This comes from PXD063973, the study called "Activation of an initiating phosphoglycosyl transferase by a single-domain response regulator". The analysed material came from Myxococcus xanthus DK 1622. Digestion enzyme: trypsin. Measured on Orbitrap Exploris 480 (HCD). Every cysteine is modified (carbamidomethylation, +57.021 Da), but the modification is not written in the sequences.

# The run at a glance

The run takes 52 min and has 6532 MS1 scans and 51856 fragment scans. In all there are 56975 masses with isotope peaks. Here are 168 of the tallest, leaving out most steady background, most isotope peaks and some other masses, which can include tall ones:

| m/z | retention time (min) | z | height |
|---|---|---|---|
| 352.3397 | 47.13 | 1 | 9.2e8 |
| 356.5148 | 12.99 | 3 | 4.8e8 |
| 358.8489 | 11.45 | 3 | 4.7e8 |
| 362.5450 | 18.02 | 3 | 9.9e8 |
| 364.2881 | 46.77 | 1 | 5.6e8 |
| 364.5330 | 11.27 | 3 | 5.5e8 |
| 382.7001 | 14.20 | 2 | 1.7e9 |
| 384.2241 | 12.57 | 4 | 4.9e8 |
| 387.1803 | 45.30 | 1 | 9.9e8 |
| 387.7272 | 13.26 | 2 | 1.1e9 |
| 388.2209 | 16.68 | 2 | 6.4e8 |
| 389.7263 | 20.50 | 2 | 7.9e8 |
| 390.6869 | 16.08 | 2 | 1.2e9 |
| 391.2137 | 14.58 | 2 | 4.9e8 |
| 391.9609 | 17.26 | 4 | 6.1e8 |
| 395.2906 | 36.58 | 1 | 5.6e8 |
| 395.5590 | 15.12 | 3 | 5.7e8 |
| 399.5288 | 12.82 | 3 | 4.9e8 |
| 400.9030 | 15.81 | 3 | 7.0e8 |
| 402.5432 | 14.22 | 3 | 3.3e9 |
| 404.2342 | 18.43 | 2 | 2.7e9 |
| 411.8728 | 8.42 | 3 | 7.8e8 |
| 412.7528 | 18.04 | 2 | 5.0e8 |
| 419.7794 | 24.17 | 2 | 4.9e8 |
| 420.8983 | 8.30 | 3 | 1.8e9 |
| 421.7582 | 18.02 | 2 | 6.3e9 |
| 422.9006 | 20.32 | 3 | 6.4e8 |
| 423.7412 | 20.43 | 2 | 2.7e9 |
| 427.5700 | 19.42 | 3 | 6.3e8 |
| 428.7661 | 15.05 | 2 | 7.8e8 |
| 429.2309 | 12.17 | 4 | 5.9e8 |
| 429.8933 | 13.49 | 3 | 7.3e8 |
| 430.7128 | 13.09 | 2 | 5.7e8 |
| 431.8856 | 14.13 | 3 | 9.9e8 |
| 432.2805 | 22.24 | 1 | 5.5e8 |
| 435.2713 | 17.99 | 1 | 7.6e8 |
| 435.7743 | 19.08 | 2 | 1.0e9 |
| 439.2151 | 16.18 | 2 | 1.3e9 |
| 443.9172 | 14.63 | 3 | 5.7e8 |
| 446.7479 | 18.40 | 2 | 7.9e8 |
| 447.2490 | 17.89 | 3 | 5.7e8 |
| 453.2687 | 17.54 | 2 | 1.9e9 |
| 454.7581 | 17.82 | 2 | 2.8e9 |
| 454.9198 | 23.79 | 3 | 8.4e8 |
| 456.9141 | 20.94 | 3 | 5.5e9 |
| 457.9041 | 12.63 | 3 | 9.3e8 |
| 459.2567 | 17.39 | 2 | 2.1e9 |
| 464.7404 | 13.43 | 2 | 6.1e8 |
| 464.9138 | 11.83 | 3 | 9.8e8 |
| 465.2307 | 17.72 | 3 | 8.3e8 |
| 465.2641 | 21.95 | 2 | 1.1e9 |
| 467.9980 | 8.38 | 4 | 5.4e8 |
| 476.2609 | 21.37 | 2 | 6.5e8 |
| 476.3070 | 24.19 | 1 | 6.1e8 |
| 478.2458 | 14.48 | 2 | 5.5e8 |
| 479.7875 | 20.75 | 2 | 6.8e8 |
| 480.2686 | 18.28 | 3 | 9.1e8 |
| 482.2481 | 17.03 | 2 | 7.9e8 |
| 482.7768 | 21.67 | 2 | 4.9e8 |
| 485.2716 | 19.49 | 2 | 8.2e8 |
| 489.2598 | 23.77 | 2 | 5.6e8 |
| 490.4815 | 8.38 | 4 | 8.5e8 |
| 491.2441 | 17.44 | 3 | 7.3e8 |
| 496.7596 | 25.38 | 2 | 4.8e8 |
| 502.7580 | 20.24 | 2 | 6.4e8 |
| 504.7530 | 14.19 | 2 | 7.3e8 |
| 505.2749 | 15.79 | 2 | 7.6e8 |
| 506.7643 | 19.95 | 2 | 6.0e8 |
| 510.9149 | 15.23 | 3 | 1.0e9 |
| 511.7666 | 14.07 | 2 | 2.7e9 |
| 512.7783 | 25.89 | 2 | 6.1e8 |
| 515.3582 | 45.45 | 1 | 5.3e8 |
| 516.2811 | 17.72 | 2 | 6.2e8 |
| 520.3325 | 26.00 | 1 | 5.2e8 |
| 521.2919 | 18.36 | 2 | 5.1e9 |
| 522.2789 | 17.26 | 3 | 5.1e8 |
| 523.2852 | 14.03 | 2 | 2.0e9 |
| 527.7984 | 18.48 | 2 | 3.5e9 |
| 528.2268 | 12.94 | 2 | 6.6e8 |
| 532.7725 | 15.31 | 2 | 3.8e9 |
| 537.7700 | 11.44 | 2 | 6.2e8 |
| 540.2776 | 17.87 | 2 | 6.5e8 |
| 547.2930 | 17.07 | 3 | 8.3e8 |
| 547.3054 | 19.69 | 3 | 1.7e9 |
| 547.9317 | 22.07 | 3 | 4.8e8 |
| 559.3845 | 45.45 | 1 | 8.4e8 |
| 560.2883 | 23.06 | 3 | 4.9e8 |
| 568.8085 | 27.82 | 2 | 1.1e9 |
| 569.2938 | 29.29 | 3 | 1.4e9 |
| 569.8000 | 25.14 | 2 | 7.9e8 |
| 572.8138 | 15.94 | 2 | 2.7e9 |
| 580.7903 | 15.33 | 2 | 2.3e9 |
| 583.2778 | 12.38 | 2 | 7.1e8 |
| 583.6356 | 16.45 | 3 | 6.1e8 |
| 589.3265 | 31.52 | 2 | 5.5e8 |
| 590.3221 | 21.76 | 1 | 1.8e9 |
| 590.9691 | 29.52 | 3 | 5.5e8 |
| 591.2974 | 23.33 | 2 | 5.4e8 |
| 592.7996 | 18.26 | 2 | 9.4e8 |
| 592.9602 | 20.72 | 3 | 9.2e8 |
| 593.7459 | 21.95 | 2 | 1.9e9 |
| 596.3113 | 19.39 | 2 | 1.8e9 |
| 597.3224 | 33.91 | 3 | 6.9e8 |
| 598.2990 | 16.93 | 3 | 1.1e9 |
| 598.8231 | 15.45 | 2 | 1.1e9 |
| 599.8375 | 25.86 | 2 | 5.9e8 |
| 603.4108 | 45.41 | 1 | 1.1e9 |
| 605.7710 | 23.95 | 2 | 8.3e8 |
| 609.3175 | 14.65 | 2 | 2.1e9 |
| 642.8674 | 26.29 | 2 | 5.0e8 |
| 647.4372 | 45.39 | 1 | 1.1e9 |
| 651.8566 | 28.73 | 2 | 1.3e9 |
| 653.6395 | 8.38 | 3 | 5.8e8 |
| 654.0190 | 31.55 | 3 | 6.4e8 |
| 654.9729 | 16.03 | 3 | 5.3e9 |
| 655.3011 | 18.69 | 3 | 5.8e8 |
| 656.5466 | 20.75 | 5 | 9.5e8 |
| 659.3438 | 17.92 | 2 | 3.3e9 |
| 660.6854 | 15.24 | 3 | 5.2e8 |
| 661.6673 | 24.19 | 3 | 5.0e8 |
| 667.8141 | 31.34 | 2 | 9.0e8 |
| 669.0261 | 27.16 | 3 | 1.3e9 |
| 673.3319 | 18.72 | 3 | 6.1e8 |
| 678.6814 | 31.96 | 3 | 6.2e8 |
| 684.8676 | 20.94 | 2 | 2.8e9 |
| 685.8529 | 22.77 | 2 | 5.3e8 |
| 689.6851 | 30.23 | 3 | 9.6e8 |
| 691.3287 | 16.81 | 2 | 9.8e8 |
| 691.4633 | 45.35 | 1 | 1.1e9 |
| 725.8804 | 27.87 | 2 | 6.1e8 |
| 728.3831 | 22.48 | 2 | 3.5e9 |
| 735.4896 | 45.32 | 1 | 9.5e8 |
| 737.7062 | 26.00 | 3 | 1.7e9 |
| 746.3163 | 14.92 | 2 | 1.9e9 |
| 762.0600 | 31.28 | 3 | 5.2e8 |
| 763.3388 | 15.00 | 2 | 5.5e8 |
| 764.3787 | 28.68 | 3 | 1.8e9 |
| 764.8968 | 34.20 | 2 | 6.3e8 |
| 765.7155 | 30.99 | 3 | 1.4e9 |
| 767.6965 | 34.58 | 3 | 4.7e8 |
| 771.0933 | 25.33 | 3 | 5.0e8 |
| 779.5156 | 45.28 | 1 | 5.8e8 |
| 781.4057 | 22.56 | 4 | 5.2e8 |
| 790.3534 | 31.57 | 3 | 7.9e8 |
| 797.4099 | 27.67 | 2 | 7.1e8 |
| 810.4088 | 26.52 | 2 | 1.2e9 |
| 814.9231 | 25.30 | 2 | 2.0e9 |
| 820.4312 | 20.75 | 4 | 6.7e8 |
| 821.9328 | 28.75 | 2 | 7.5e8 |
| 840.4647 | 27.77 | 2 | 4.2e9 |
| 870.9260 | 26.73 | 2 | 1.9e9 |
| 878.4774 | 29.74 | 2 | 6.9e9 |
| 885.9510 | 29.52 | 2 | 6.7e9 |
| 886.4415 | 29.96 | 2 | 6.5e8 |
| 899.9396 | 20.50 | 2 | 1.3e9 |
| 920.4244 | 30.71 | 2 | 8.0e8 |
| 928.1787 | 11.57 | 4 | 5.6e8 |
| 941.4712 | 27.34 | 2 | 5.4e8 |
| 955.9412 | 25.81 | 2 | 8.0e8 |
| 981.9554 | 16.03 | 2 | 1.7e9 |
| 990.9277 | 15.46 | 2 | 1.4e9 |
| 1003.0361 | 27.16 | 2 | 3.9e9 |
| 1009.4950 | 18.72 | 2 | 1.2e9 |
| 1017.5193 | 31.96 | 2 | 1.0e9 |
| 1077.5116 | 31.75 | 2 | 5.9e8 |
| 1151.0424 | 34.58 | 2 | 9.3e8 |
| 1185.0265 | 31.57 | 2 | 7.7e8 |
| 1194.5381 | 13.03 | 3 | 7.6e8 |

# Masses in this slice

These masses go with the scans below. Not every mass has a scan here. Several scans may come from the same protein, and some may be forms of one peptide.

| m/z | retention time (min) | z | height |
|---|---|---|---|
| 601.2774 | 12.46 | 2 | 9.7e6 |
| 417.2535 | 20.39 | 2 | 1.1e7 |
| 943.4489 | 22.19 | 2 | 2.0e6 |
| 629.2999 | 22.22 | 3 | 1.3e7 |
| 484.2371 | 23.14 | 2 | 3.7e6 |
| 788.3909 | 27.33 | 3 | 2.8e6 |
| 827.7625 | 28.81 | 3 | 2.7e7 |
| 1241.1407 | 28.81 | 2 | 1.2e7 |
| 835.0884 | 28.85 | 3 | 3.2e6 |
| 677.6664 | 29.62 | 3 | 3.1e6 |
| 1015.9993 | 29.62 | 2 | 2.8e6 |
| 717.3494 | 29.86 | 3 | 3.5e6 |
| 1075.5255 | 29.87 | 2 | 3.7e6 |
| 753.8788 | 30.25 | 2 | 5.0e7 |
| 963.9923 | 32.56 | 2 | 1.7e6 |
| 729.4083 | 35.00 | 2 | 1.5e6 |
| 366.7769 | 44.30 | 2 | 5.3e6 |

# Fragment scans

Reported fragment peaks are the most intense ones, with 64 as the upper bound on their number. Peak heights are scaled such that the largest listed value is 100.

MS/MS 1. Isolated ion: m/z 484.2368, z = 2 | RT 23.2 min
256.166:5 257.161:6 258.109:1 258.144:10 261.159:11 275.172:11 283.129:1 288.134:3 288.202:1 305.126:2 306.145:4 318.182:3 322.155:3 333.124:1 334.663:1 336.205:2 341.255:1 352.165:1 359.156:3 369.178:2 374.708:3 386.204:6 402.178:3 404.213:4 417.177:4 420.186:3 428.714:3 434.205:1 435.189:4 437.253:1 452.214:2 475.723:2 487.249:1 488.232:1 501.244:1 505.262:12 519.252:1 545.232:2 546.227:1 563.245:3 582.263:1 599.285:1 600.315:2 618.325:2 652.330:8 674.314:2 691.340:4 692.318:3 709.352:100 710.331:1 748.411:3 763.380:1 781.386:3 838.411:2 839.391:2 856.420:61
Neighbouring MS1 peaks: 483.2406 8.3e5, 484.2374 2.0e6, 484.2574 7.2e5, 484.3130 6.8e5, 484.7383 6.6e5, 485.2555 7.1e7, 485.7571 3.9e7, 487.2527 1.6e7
Identified fragments: 283.13 y2 | 322.16 a2 | 402.18 y3-H2O | 420.19 y3 | 475.72 p-NH3++ | 501.24 y4-H2O | 519.25 y4 | 600.32 y5-H2O | 618.33 y5 | 763.38 y6-H2O | 781.39 y6
Leading candidate: WYVVHTY (very likely)
Source protein: Transcription termination/antitermination protein NusG (nusG, Q1D7U8)

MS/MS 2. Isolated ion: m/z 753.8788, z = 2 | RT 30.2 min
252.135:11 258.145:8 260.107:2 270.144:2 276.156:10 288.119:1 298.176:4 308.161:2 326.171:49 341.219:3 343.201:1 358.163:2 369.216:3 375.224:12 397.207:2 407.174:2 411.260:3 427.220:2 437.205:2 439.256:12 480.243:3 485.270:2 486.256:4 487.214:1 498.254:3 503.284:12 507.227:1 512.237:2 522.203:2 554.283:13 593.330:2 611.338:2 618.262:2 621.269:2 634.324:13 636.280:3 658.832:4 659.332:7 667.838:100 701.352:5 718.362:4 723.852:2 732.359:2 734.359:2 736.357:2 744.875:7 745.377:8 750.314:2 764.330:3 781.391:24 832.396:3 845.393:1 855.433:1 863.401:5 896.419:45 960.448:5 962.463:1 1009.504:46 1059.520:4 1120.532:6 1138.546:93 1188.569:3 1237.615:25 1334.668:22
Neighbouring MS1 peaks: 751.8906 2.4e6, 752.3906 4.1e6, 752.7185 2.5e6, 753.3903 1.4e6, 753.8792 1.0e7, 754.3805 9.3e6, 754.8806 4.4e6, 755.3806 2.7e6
Identified fragments: 252.14 b3-H2O | 258.15 y2-H2O | 260.11 internal MQ | 270.14 b3 | 276.16 y2 | 298.18 internal TPV | 308.16 internal PVE-H2O | 326.17 internal PVE | 341.22 a4 | 358.16 internal ELD | 369.22 b4 | 375.22 y3 | 407.17 internal FMQ | 427.22 internal TPVE | 439.26 internal PVEL | 480.24 b5-H2O | 485.27 y4-H2O | 486.26 y4-NH3 | 498.25 b5 | 503.28 y4 | 507.23 internal LDFM | 522.20 internal DFMQ | 554.28 internal PVELD | 593.33 b6-H2O | 611.34 b6 | 634.32 y5 | 658.83 y11-H2O++ | 659.33 y11-H2O++ isotope | 667.84 y11++ | 701.35 internal PVELDF | 718.36 y12++ | 744.88 p-H2O++ | 745.38 p-H2O++ isotope | 781.39 y6 | 855.43 b8-H2O | 896.42 y7 | 1009.50 y8 | 1120.53 y9-H2O | 1138.55 y9 | 1237.62 y10 | 1334.67 y11
Leading candidate: ATPVELDFMQVEK (near certain)
Source protein: Transcription termination/antitermination protein NusG (nusG, Q1D7U8)

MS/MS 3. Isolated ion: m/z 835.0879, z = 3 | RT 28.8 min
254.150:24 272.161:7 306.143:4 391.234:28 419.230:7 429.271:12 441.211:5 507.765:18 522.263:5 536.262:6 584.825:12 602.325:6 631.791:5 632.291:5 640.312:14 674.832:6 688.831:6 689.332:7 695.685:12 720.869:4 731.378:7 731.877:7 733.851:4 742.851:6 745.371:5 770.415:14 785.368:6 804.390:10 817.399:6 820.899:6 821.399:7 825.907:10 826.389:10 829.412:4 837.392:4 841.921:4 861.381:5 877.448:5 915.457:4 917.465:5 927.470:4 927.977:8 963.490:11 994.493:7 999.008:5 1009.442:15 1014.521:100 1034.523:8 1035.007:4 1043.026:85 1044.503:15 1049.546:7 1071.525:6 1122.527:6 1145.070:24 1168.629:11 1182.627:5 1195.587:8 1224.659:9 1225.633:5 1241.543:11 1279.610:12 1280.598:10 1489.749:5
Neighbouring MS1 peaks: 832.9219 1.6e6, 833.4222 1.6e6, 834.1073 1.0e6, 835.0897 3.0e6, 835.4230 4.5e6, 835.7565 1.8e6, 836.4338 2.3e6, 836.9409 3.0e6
Identified fragments: none made
Leading candidate: not identified

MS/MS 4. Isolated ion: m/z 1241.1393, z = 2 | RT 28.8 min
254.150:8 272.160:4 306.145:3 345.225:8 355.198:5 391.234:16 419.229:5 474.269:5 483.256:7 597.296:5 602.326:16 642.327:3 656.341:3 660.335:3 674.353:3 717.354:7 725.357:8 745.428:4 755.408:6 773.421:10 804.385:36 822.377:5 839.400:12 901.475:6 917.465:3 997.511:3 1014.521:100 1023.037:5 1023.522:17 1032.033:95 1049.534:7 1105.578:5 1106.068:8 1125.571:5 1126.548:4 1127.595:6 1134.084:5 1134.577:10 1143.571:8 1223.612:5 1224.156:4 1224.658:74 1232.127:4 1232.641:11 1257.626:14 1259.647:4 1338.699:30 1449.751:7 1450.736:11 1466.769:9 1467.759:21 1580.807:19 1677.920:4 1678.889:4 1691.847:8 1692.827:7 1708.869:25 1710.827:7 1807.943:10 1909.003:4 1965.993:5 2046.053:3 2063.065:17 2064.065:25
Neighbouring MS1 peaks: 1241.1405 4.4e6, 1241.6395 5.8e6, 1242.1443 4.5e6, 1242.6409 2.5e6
Identified fragments: 254.15 b3-H2O | 272.16 b3 | 306.15 internal TGF | 345.23 y3 | 355.20 internal PGTV | 391.23 a4 | 419.23 b4 | 474.27 y4 | 483.26 internal PGTVQ | 597.30 internal PGTVQN | 602.33 y5 | 656.34 b7-H2O | 674.35 b7 | 717.35 y6 | 725.36 y13-NH3++ | 745.43 a8 | 755.41 b8-H2O | 773.42 b8 | 804.39 y7 | 901.48 b9 | 917.47 y8 | 997.51 b10-H2O | 1014.52 y9 | 1023.04 y19-H2O++ | 1023.52 y19-NH3++ | 1032.03 y19++ | 1105.58 y20++ | 1125.57 b11-H2O | 1126.55 b11-NH3 | 1127.60 y10 | 1134.08 y21++ | 1134.58 y21++ isotope | 1143.57 b11 | 1224.66 y11 | 1232.13 p-H2O++ | 1232.64 p-NH3++ | 1257.63 b12 | 1338.70 y12 | 1449.75 b14-H2O | 1450.74 b14-NH3 | 1466.77 y13 | 1467.76 b14 | 1580.81 y14 | 1677.92 b16 | 1691.85 y15-NH3 | 1708.87 y15 | 1807.94 y16 | 1909.00 y17 | 1965.99 y18 | 2046.05 y19-NH3 | 2063.07 y19 | 2064.07 y19 isotope
Leading candidate: ITGFPGTVQNQNPLPISDQEVAR (near certain)
Source protein: Transcription termination/antitermination protein NusG (nusG, Q1D7U8)

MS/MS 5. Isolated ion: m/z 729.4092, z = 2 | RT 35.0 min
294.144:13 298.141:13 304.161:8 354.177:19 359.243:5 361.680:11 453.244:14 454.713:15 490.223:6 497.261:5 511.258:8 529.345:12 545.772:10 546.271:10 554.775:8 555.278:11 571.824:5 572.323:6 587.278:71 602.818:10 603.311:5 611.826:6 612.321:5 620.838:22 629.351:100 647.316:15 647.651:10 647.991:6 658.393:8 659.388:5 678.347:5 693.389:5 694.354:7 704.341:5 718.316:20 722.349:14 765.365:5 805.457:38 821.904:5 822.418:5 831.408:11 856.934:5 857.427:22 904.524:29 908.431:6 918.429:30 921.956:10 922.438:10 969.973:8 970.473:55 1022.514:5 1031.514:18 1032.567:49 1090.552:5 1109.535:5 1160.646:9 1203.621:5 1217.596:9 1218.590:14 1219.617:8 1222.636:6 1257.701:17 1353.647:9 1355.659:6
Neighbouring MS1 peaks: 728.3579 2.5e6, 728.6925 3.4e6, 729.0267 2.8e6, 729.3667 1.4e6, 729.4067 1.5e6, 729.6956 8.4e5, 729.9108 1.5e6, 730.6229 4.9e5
Identified fragments: none made
Leading candidate: no reliable match

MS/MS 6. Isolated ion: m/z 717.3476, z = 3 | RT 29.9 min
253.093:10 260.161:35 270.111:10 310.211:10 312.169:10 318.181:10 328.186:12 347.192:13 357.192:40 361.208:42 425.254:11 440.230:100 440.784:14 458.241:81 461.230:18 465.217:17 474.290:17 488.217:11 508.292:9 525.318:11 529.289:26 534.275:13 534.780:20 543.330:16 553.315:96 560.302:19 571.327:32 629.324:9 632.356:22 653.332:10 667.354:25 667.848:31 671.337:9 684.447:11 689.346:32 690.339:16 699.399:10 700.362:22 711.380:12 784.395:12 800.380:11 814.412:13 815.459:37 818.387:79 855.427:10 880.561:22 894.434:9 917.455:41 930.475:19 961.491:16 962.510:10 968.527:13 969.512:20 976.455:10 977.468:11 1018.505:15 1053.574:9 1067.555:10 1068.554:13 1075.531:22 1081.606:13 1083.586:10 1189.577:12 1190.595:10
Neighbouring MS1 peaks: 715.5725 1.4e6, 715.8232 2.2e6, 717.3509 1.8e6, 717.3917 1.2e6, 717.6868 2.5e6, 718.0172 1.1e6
Identified fragments: 328.19 b3 | 347.19 y3 | 461.23 y4 | 560.30 y5 | 629.32 b6 | 671.34 y6-H2O | 689.35 y6 | 700.36 b7 | 800.38 y7-H2O | 814.41 b8 | 818.39 y7 | 917.46 y8 | 961.49 b9 | 1018.51 y9 | 1075.53 b10 | 1189.58 y11
Leading candidate: VIDGPFANFNGTVEEVNAEK (very likely)
Source protein: Transcription termination/antitermination protein NusG (nusG, Q1D7U8)

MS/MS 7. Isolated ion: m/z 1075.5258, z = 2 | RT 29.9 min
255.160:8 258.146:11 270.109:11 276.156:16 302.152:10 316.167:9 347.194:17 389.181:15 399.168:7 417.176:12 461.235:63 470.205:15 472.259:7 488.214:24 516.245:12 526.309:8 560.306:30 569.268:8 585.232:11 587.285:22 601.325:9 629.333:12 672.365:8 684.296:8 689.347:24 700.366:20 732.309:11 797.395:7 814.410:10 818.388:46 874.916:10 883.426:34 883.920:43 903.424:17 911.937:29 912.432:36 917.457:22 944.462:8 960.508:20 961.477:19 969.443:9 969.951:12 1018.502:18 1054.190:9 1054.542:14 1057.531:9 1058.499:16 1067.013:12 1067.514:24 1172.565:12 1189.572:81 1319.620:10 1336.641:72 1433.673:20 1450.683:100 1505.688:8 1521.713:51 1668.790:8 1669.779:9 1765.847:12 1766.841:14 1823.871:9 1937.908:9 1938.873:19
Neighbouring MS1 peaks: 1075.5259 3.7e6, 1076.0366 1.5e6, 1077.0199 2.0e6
Same neutral mass as scan 6, in a different charge state and at about the same time. Shared peaks include that scan's y3, y4, y5, y6, y7, y8, y9 and y11.
Identified fragments: 258.15 y2-H2O | 270.11 internal DGP | 276.16 y2 | 302.15 internal GPF | 316.17 internal PFA | 347.19 y3 | 417.18 internal DGPF | 461.24 y4 | 560.31 y5 | 629.33 b6 | 689.35 y6 | 700.37 b7 | 797.40 b8-NH3 | 814.41 b8 | 818.39 y7 | 874.92 y16-NH3++ | 883.43 y16++ | 883.92 y16++ isotope | 903.42 y17-NH3++ | 911.94 y17++ | 912.43 y17++ isotope | 917.46 y8 | 944.46 b9-NH3 | 961.48 b9 | 969.44 y18++ | 969.95 y18++ isotope | 1018.50 y9 | 1058.50 b10-NH3 | 1067.01 p-NH3++ | 1067.51 p-NH3++ isotope | 1189.57 y11 | 1319.62 y12-NH3 | 1336.64 y12 | 1433.67 y13-NH3 | 1450.68 y13 | 1521.71 y14 | 1668.79 y15 | 1669.78 y15 isotope | 1765.85 y16 | 1766.84 y16 isotope | 1937.91 y18
Leading candidate: VIDGPFANFNGTVEEVNAEK (near certain)
Source protein: Transcription termination/antitermination protein NusG (nusG, Q1D7U8)

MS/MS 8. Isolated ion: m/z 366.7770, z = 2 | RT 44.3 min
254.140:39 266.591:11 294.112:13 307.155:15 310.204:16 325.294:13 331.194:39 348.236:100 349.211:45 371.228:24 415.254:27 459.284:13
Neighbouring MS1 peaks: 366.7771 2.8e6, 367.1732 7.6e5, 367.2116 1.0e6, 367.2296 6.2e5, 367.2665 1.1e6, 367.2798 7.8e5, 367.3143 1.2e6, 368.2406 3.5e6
Identified fragments: none made
Leading candidate: none found

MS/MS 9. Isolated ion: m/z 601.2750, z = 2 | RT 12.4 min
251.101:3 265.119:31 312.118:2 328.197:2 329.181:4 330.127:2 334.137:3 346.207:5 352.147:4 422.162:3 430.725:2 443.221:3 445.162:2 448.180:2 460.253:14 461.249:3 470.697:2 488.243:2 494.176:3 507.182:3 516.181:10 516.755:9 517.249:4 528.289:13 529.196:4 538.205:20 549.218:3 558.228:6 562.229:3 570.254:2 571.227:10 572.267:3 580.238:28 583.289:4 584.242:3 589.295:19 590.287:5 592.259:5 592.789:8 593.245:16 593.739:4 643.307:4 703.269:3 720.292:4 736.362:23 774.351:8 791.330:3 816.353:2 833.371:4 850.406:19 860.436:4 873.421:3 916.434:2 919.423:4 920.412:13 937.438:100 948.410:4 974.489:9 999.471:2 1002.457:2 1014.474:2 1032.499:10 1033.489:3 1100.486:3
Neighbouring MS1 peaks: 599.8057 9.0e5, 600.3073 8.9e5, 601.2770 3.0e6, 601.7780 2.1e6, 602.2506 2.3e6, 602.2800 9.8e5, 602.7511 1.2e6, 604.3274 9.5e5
Identified fragments: 251.10 internal YS | 265.12 b2 | 328.20 y3-H2O | 329.18 y3-NH3 | 334.14 b3-H2O | 346.21 y3 | 352.15 b3 | 443.22 y4-NH3 | 448.18 b4-H2O | 460.25 y4 | 572.27 y5-NH3 | 589.30 y5 | 736.36 y6 | 833.37 y7-NH3 | 850.41 y7 | 919.42 y8-H2O | 920.41 y8-NH3 | 937.44 y8 | 1100.49 y9
Leading candidate: TYSNFENQAK (near certain)
Source protein: Transcription termination/antitermination protein NusG (nusG, Q1D7U8)

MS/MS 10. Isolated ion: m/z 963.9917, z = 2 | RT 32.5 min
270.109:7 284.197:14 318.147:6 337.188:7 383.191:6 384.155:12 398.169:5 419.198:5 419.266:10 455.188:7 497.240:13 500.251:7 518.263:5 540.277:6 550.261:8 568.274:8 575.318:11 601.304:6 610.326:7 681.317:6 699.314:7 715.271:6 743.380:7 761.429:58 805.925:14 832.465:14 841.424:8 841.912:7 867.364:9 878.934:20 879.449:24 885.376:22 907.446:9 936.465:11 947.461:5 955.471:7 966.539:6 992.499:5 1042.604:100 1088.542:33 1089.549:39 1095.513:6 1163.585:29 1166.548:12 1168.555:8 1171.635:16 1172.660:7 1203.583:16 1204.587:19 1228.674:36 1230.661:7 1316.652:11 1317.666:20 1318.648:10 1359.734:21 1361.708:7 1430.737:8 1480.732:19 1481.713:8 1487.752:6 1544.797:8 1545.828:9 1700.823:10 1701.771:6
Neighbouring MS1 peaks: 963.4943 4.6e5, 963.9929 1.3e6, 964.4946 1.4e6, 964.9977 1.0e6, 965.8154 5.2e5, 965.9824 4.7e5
Identified fragments: 270.11 internal GPD | 383.19 b4 | 398.17 internal PDGGA | 497.24 b6 | 540.28 a7 | 550.26 b7-H2O | 568.27 b7 | 699.31 b8 | 761.43 y7 | 832.47 y8 | 867.36 b10-H2O | 878.93 y18++ | 885.38 b10 | 907.45 y19++ | 955.47 p-NH3++ | 1042.60 y10 | 1095.51 b12 | 1166.55 b13 | 1171.64 y11 | 1228.67 y12 | 1359.73 y13 | 1430.74 y14 | 1487.75 y15 | 1544.80 y16
Leading candidate: LGPDGGAMGEPLAPGATLFR (near certain)
Source protein: DAGKc domain-containing protein (MXAN_3191, Q1D7I1)

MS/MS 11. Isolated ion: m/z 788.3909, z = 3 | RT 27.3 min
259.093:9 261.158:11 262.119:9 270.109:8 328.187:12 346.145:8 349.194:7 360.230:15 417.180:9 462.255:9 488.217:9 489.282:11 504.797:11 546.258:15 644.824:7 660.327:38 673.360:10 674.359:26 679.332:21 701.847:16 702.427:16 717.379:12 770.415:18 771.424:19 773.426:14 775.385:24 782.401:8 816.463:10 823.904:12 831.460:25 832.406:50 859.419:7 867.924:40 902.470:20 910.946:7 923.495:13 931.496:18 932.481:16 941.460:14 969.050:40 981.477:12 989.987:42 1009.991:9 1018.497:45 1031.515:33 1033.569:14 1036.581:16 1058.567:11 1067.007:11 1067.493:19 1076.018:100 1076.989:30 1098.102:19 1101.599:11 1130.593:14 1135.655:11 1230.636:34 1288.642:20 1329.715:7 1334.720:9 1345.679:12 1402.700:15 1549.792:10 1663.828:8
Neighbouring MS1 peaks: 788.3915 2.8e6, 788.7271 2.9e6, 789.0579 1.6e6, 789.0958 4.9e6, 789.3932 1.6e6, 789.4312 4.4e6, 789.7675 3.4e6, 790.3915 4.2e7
Compared with scan 7, the neutral mass is about 213.11 Da heavier. Shifted by that mass: that scan's y2 to 489.28 (y4 here), y4 to 674.36 (y6 here), y5 to 773.43 (y7 here), y6 to 902.47 (y8 here), y7 to 1031.52 (y9 here).
Identified fragments: 259.09 internal EE | 262.12 internal NF | 270.11 internal DGP | 328.19 b3 | 360.23 y3 | 417.18 internal DGPF | 489.28 y4 | 644.82 y12++ | 674.36 y6 | 679.33 y19+++ | 701.85 y13++ | 773.43 y7 | 775.39 y14++ | 782.40 p-H2O+++ | 823.90 y15-NH3++ | 832.41 y15++ | 859.42 y16-NH3++ | 867.92 y16++ | 902.47 y8 | 941.46 y17++ | 981.48 y18-NH3++ | 989.99 y18++ | 1009.99 y19-NH3++ | 1018.50 y19++ | 1031.52 y9 | 1067.01 y20-H2O++ | 1067.49 y20-NH3++ | 1076.02 y20++ | 1130.59 y10 | 1288.64 y12 | 1402.70 y13 | 1663.83 y15
Leading candidate: VIDGPFANFNGTVEEVNAEKGR (near certain)
Source protein: Transcription termination/antitermination protein NusG (nusG, Q1D7U8)

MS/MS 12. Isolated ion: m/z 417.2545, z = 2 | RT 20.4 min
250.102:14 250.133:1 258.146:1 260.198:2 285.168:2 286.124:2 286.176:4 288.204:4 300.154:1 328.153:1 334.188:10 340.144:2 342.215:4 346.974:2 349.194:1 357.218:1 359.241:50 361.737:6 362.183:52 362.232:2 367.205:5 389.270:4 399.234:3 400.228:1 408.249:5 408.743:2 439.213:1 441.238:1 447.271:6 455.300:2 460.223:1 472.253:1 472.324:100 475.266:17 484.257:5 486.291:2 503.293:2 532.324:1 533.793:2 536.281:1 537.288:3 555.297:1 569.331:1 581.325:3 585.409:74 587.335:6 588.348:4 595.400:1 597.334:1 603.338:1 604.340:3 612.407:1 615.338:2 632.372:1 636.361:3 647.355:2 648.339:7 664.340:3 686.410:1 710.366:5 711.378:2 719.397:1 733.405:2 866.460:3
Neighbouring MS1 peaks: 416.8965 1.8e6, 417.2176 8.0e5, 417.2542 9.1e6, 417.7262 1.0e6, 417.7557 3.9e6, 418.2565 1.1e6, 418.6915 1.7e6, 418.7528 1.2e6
Identified fragments: none made
Leading candidate: unknown

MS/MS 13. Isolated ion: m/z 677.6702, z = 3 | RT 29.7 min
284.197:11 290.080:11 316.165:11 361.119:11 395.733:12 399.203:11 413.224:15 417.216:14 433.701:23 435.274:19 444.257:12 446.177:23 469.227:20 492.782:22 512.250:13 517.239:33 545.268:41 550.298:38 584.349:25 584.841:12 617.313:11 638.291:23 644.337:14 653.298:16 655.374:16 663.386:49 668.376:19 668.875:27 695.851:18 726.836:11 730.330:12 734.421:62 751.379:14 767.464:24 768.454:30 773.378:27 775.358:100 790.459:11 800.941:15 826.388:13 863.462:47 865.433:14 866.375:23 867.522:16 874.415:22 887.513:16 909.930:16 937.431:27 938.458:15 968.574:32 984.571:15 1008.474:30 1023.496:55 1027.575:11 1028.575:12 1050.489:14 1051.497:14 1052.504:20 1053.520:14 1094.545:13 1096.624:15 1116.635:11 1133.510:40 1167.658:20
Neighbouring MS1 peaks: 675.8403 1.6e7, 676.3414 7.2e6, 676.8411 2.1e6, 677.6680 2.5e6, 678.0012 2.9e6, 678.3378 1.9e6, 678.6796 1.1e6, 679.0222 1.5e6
Identified fragments: 284.20 b3 | 653.30 y11++ | 726.84 y12++ | 775.36 y13++ | 874.42 y15++ | 909.93 y16++ | 1133.51 y9
Leading candidate: LVAPTPFATPAHEDFFDR (very likely)
Source protein: O-methyltransferase (MXAN_1602, Q1DBW9)
Probable second peptide in the scan: TAHQAEIDAACEAIDFIR, 3+, precursor 677.66. Ions: 435.27 y3 | 550.30 y4 | 638.29 b6 | 663.39 y5 | 734.42 y6 | 751.38 b7 | 863.46 y7 | 1008.47 b10 | 1023.50 y8

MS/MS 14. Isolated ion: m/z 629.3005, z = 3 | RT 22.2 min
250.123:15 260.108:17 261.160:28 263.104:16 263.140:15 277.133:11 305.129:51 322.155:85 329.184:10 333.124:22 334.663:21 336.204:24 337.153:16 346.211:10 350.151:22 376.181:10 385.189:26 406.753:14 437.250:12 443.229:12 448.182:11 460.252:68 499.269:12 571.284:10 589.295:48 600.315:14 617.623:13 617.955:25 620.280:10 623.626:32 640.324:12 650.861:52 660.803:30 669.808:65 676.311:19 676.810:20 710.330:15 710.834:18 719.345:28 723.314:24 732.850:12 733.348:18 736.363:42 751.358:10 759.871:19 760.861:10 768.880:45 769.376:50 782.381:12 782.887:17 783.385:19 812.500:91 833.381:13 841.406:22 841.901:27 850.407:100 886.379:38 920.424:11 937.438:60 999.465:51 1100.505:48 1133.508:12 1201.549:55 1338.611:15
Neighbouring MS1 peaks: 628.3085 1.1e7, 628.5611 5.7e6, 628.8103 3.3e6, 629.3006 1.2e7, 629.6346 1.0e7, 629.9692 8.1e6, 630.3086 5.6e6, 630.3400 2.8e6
Against scan 9, this peptide measures about 684.34 Da heavier. Recurring here: that scan's y3, y4, y5, y6, y7, y8 and y9.
Identified fragments: 263.14 internal YV | 322.16 a2 | 329.18 y3-NH3 | 336.20 internal VVH | 346.21 y3 | 350.15 b2 | 437.25 internal VVHT | 443.23 y4-NH3 | 460.25 y4 | 499.27 internal YVVH | 571.28 y5-H2O | 589.30 y5 | 623.63 p-NH3+++ | 660.80 y11-H2O++ | 669.81 y11++ | 710.33 y12-H2O++ | 710.83 y12-NH3++ | 719.35 y12++ | 736.36 y6 | 759.87 y13-H2O++ | 768.88 y13++ | 769.38 y13++ isotope | 833.38 y7-NH3 | 841.41 y14-H2O++ | 841.90 y14-NH3++ | 850.41 y7 | 937.44 y8 | 1100.51 y9 | 1133.51 b9-NH3 | 1201.55 y10 | 1338.61 y11
Leading candidate: WYVVHTYSNFENQAK (near certain)
Source protein: Transcription termination/antitermination protein NusG (nusG, Q1D7U8)

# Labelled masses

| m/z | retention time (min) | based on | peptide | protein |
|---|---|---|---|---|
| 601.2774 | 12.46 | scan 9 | TYSNFENQAK | nusG |
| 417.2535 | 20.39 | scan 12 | no label | - |
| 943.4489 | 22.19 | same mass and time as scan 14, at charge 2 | WYVVHTYSNFENQAK | nusG |
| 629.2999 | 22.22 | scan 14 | WYVVHTYSNFENQAK | nusG |
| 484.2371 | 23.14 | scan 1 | WYVVHTY | nusG |
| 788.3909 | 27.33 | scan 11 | VIDGPFANFNGTVEEVNAEKGR | nusG |
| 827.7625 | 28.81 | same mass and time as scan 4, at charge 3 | ITGFPGTVQNQNPLPISDQEVAR | nusG |
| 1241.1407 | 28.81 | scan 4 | ITGFPGTVQNQNPLPISDQEVAR | nusG |
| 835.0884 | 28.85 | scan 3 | no label | - |
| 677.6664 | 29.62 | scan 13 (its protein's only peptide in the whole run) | LVAPTPFATPAHEDFFDR | O-methyltransferase (Q1DBW9) (rests on one peptide) |
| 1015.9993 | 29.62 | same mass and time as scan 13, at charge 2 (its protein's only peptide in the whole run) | LVAPTPFATPAHEDFFDR | O-methyltransferase (Q1DBW9) (rests on one peptide) |
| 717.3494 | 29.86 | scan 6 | VIDGPFANFNGTVEEVNAEK | nusG |
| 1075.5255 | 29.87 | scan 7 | VIDGPFANFNGTVEEVNAEK | nusG |
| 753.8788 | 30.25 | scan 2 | ATPVELDFMQVEK | nusG |
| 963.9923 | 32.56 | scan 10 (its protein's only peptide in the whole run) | LGPDGGAMGEPLAPGATLFR | DAGKc domain-containing protein (Q1D7I1) (rests on one peptide) |
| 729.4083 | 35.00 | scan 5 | no label | - |
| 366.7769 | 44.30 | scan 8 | no label | - |

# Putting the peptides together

- Scans 1, 2, 4, 6, 7, 9, 11 and 14: 7 peptides of Transcription termination/antitermination protein NusG (nusG, Q1D7U8). These scans cover residues 5-19, 85-107, 133-154 and 165-177 of its 180 residues.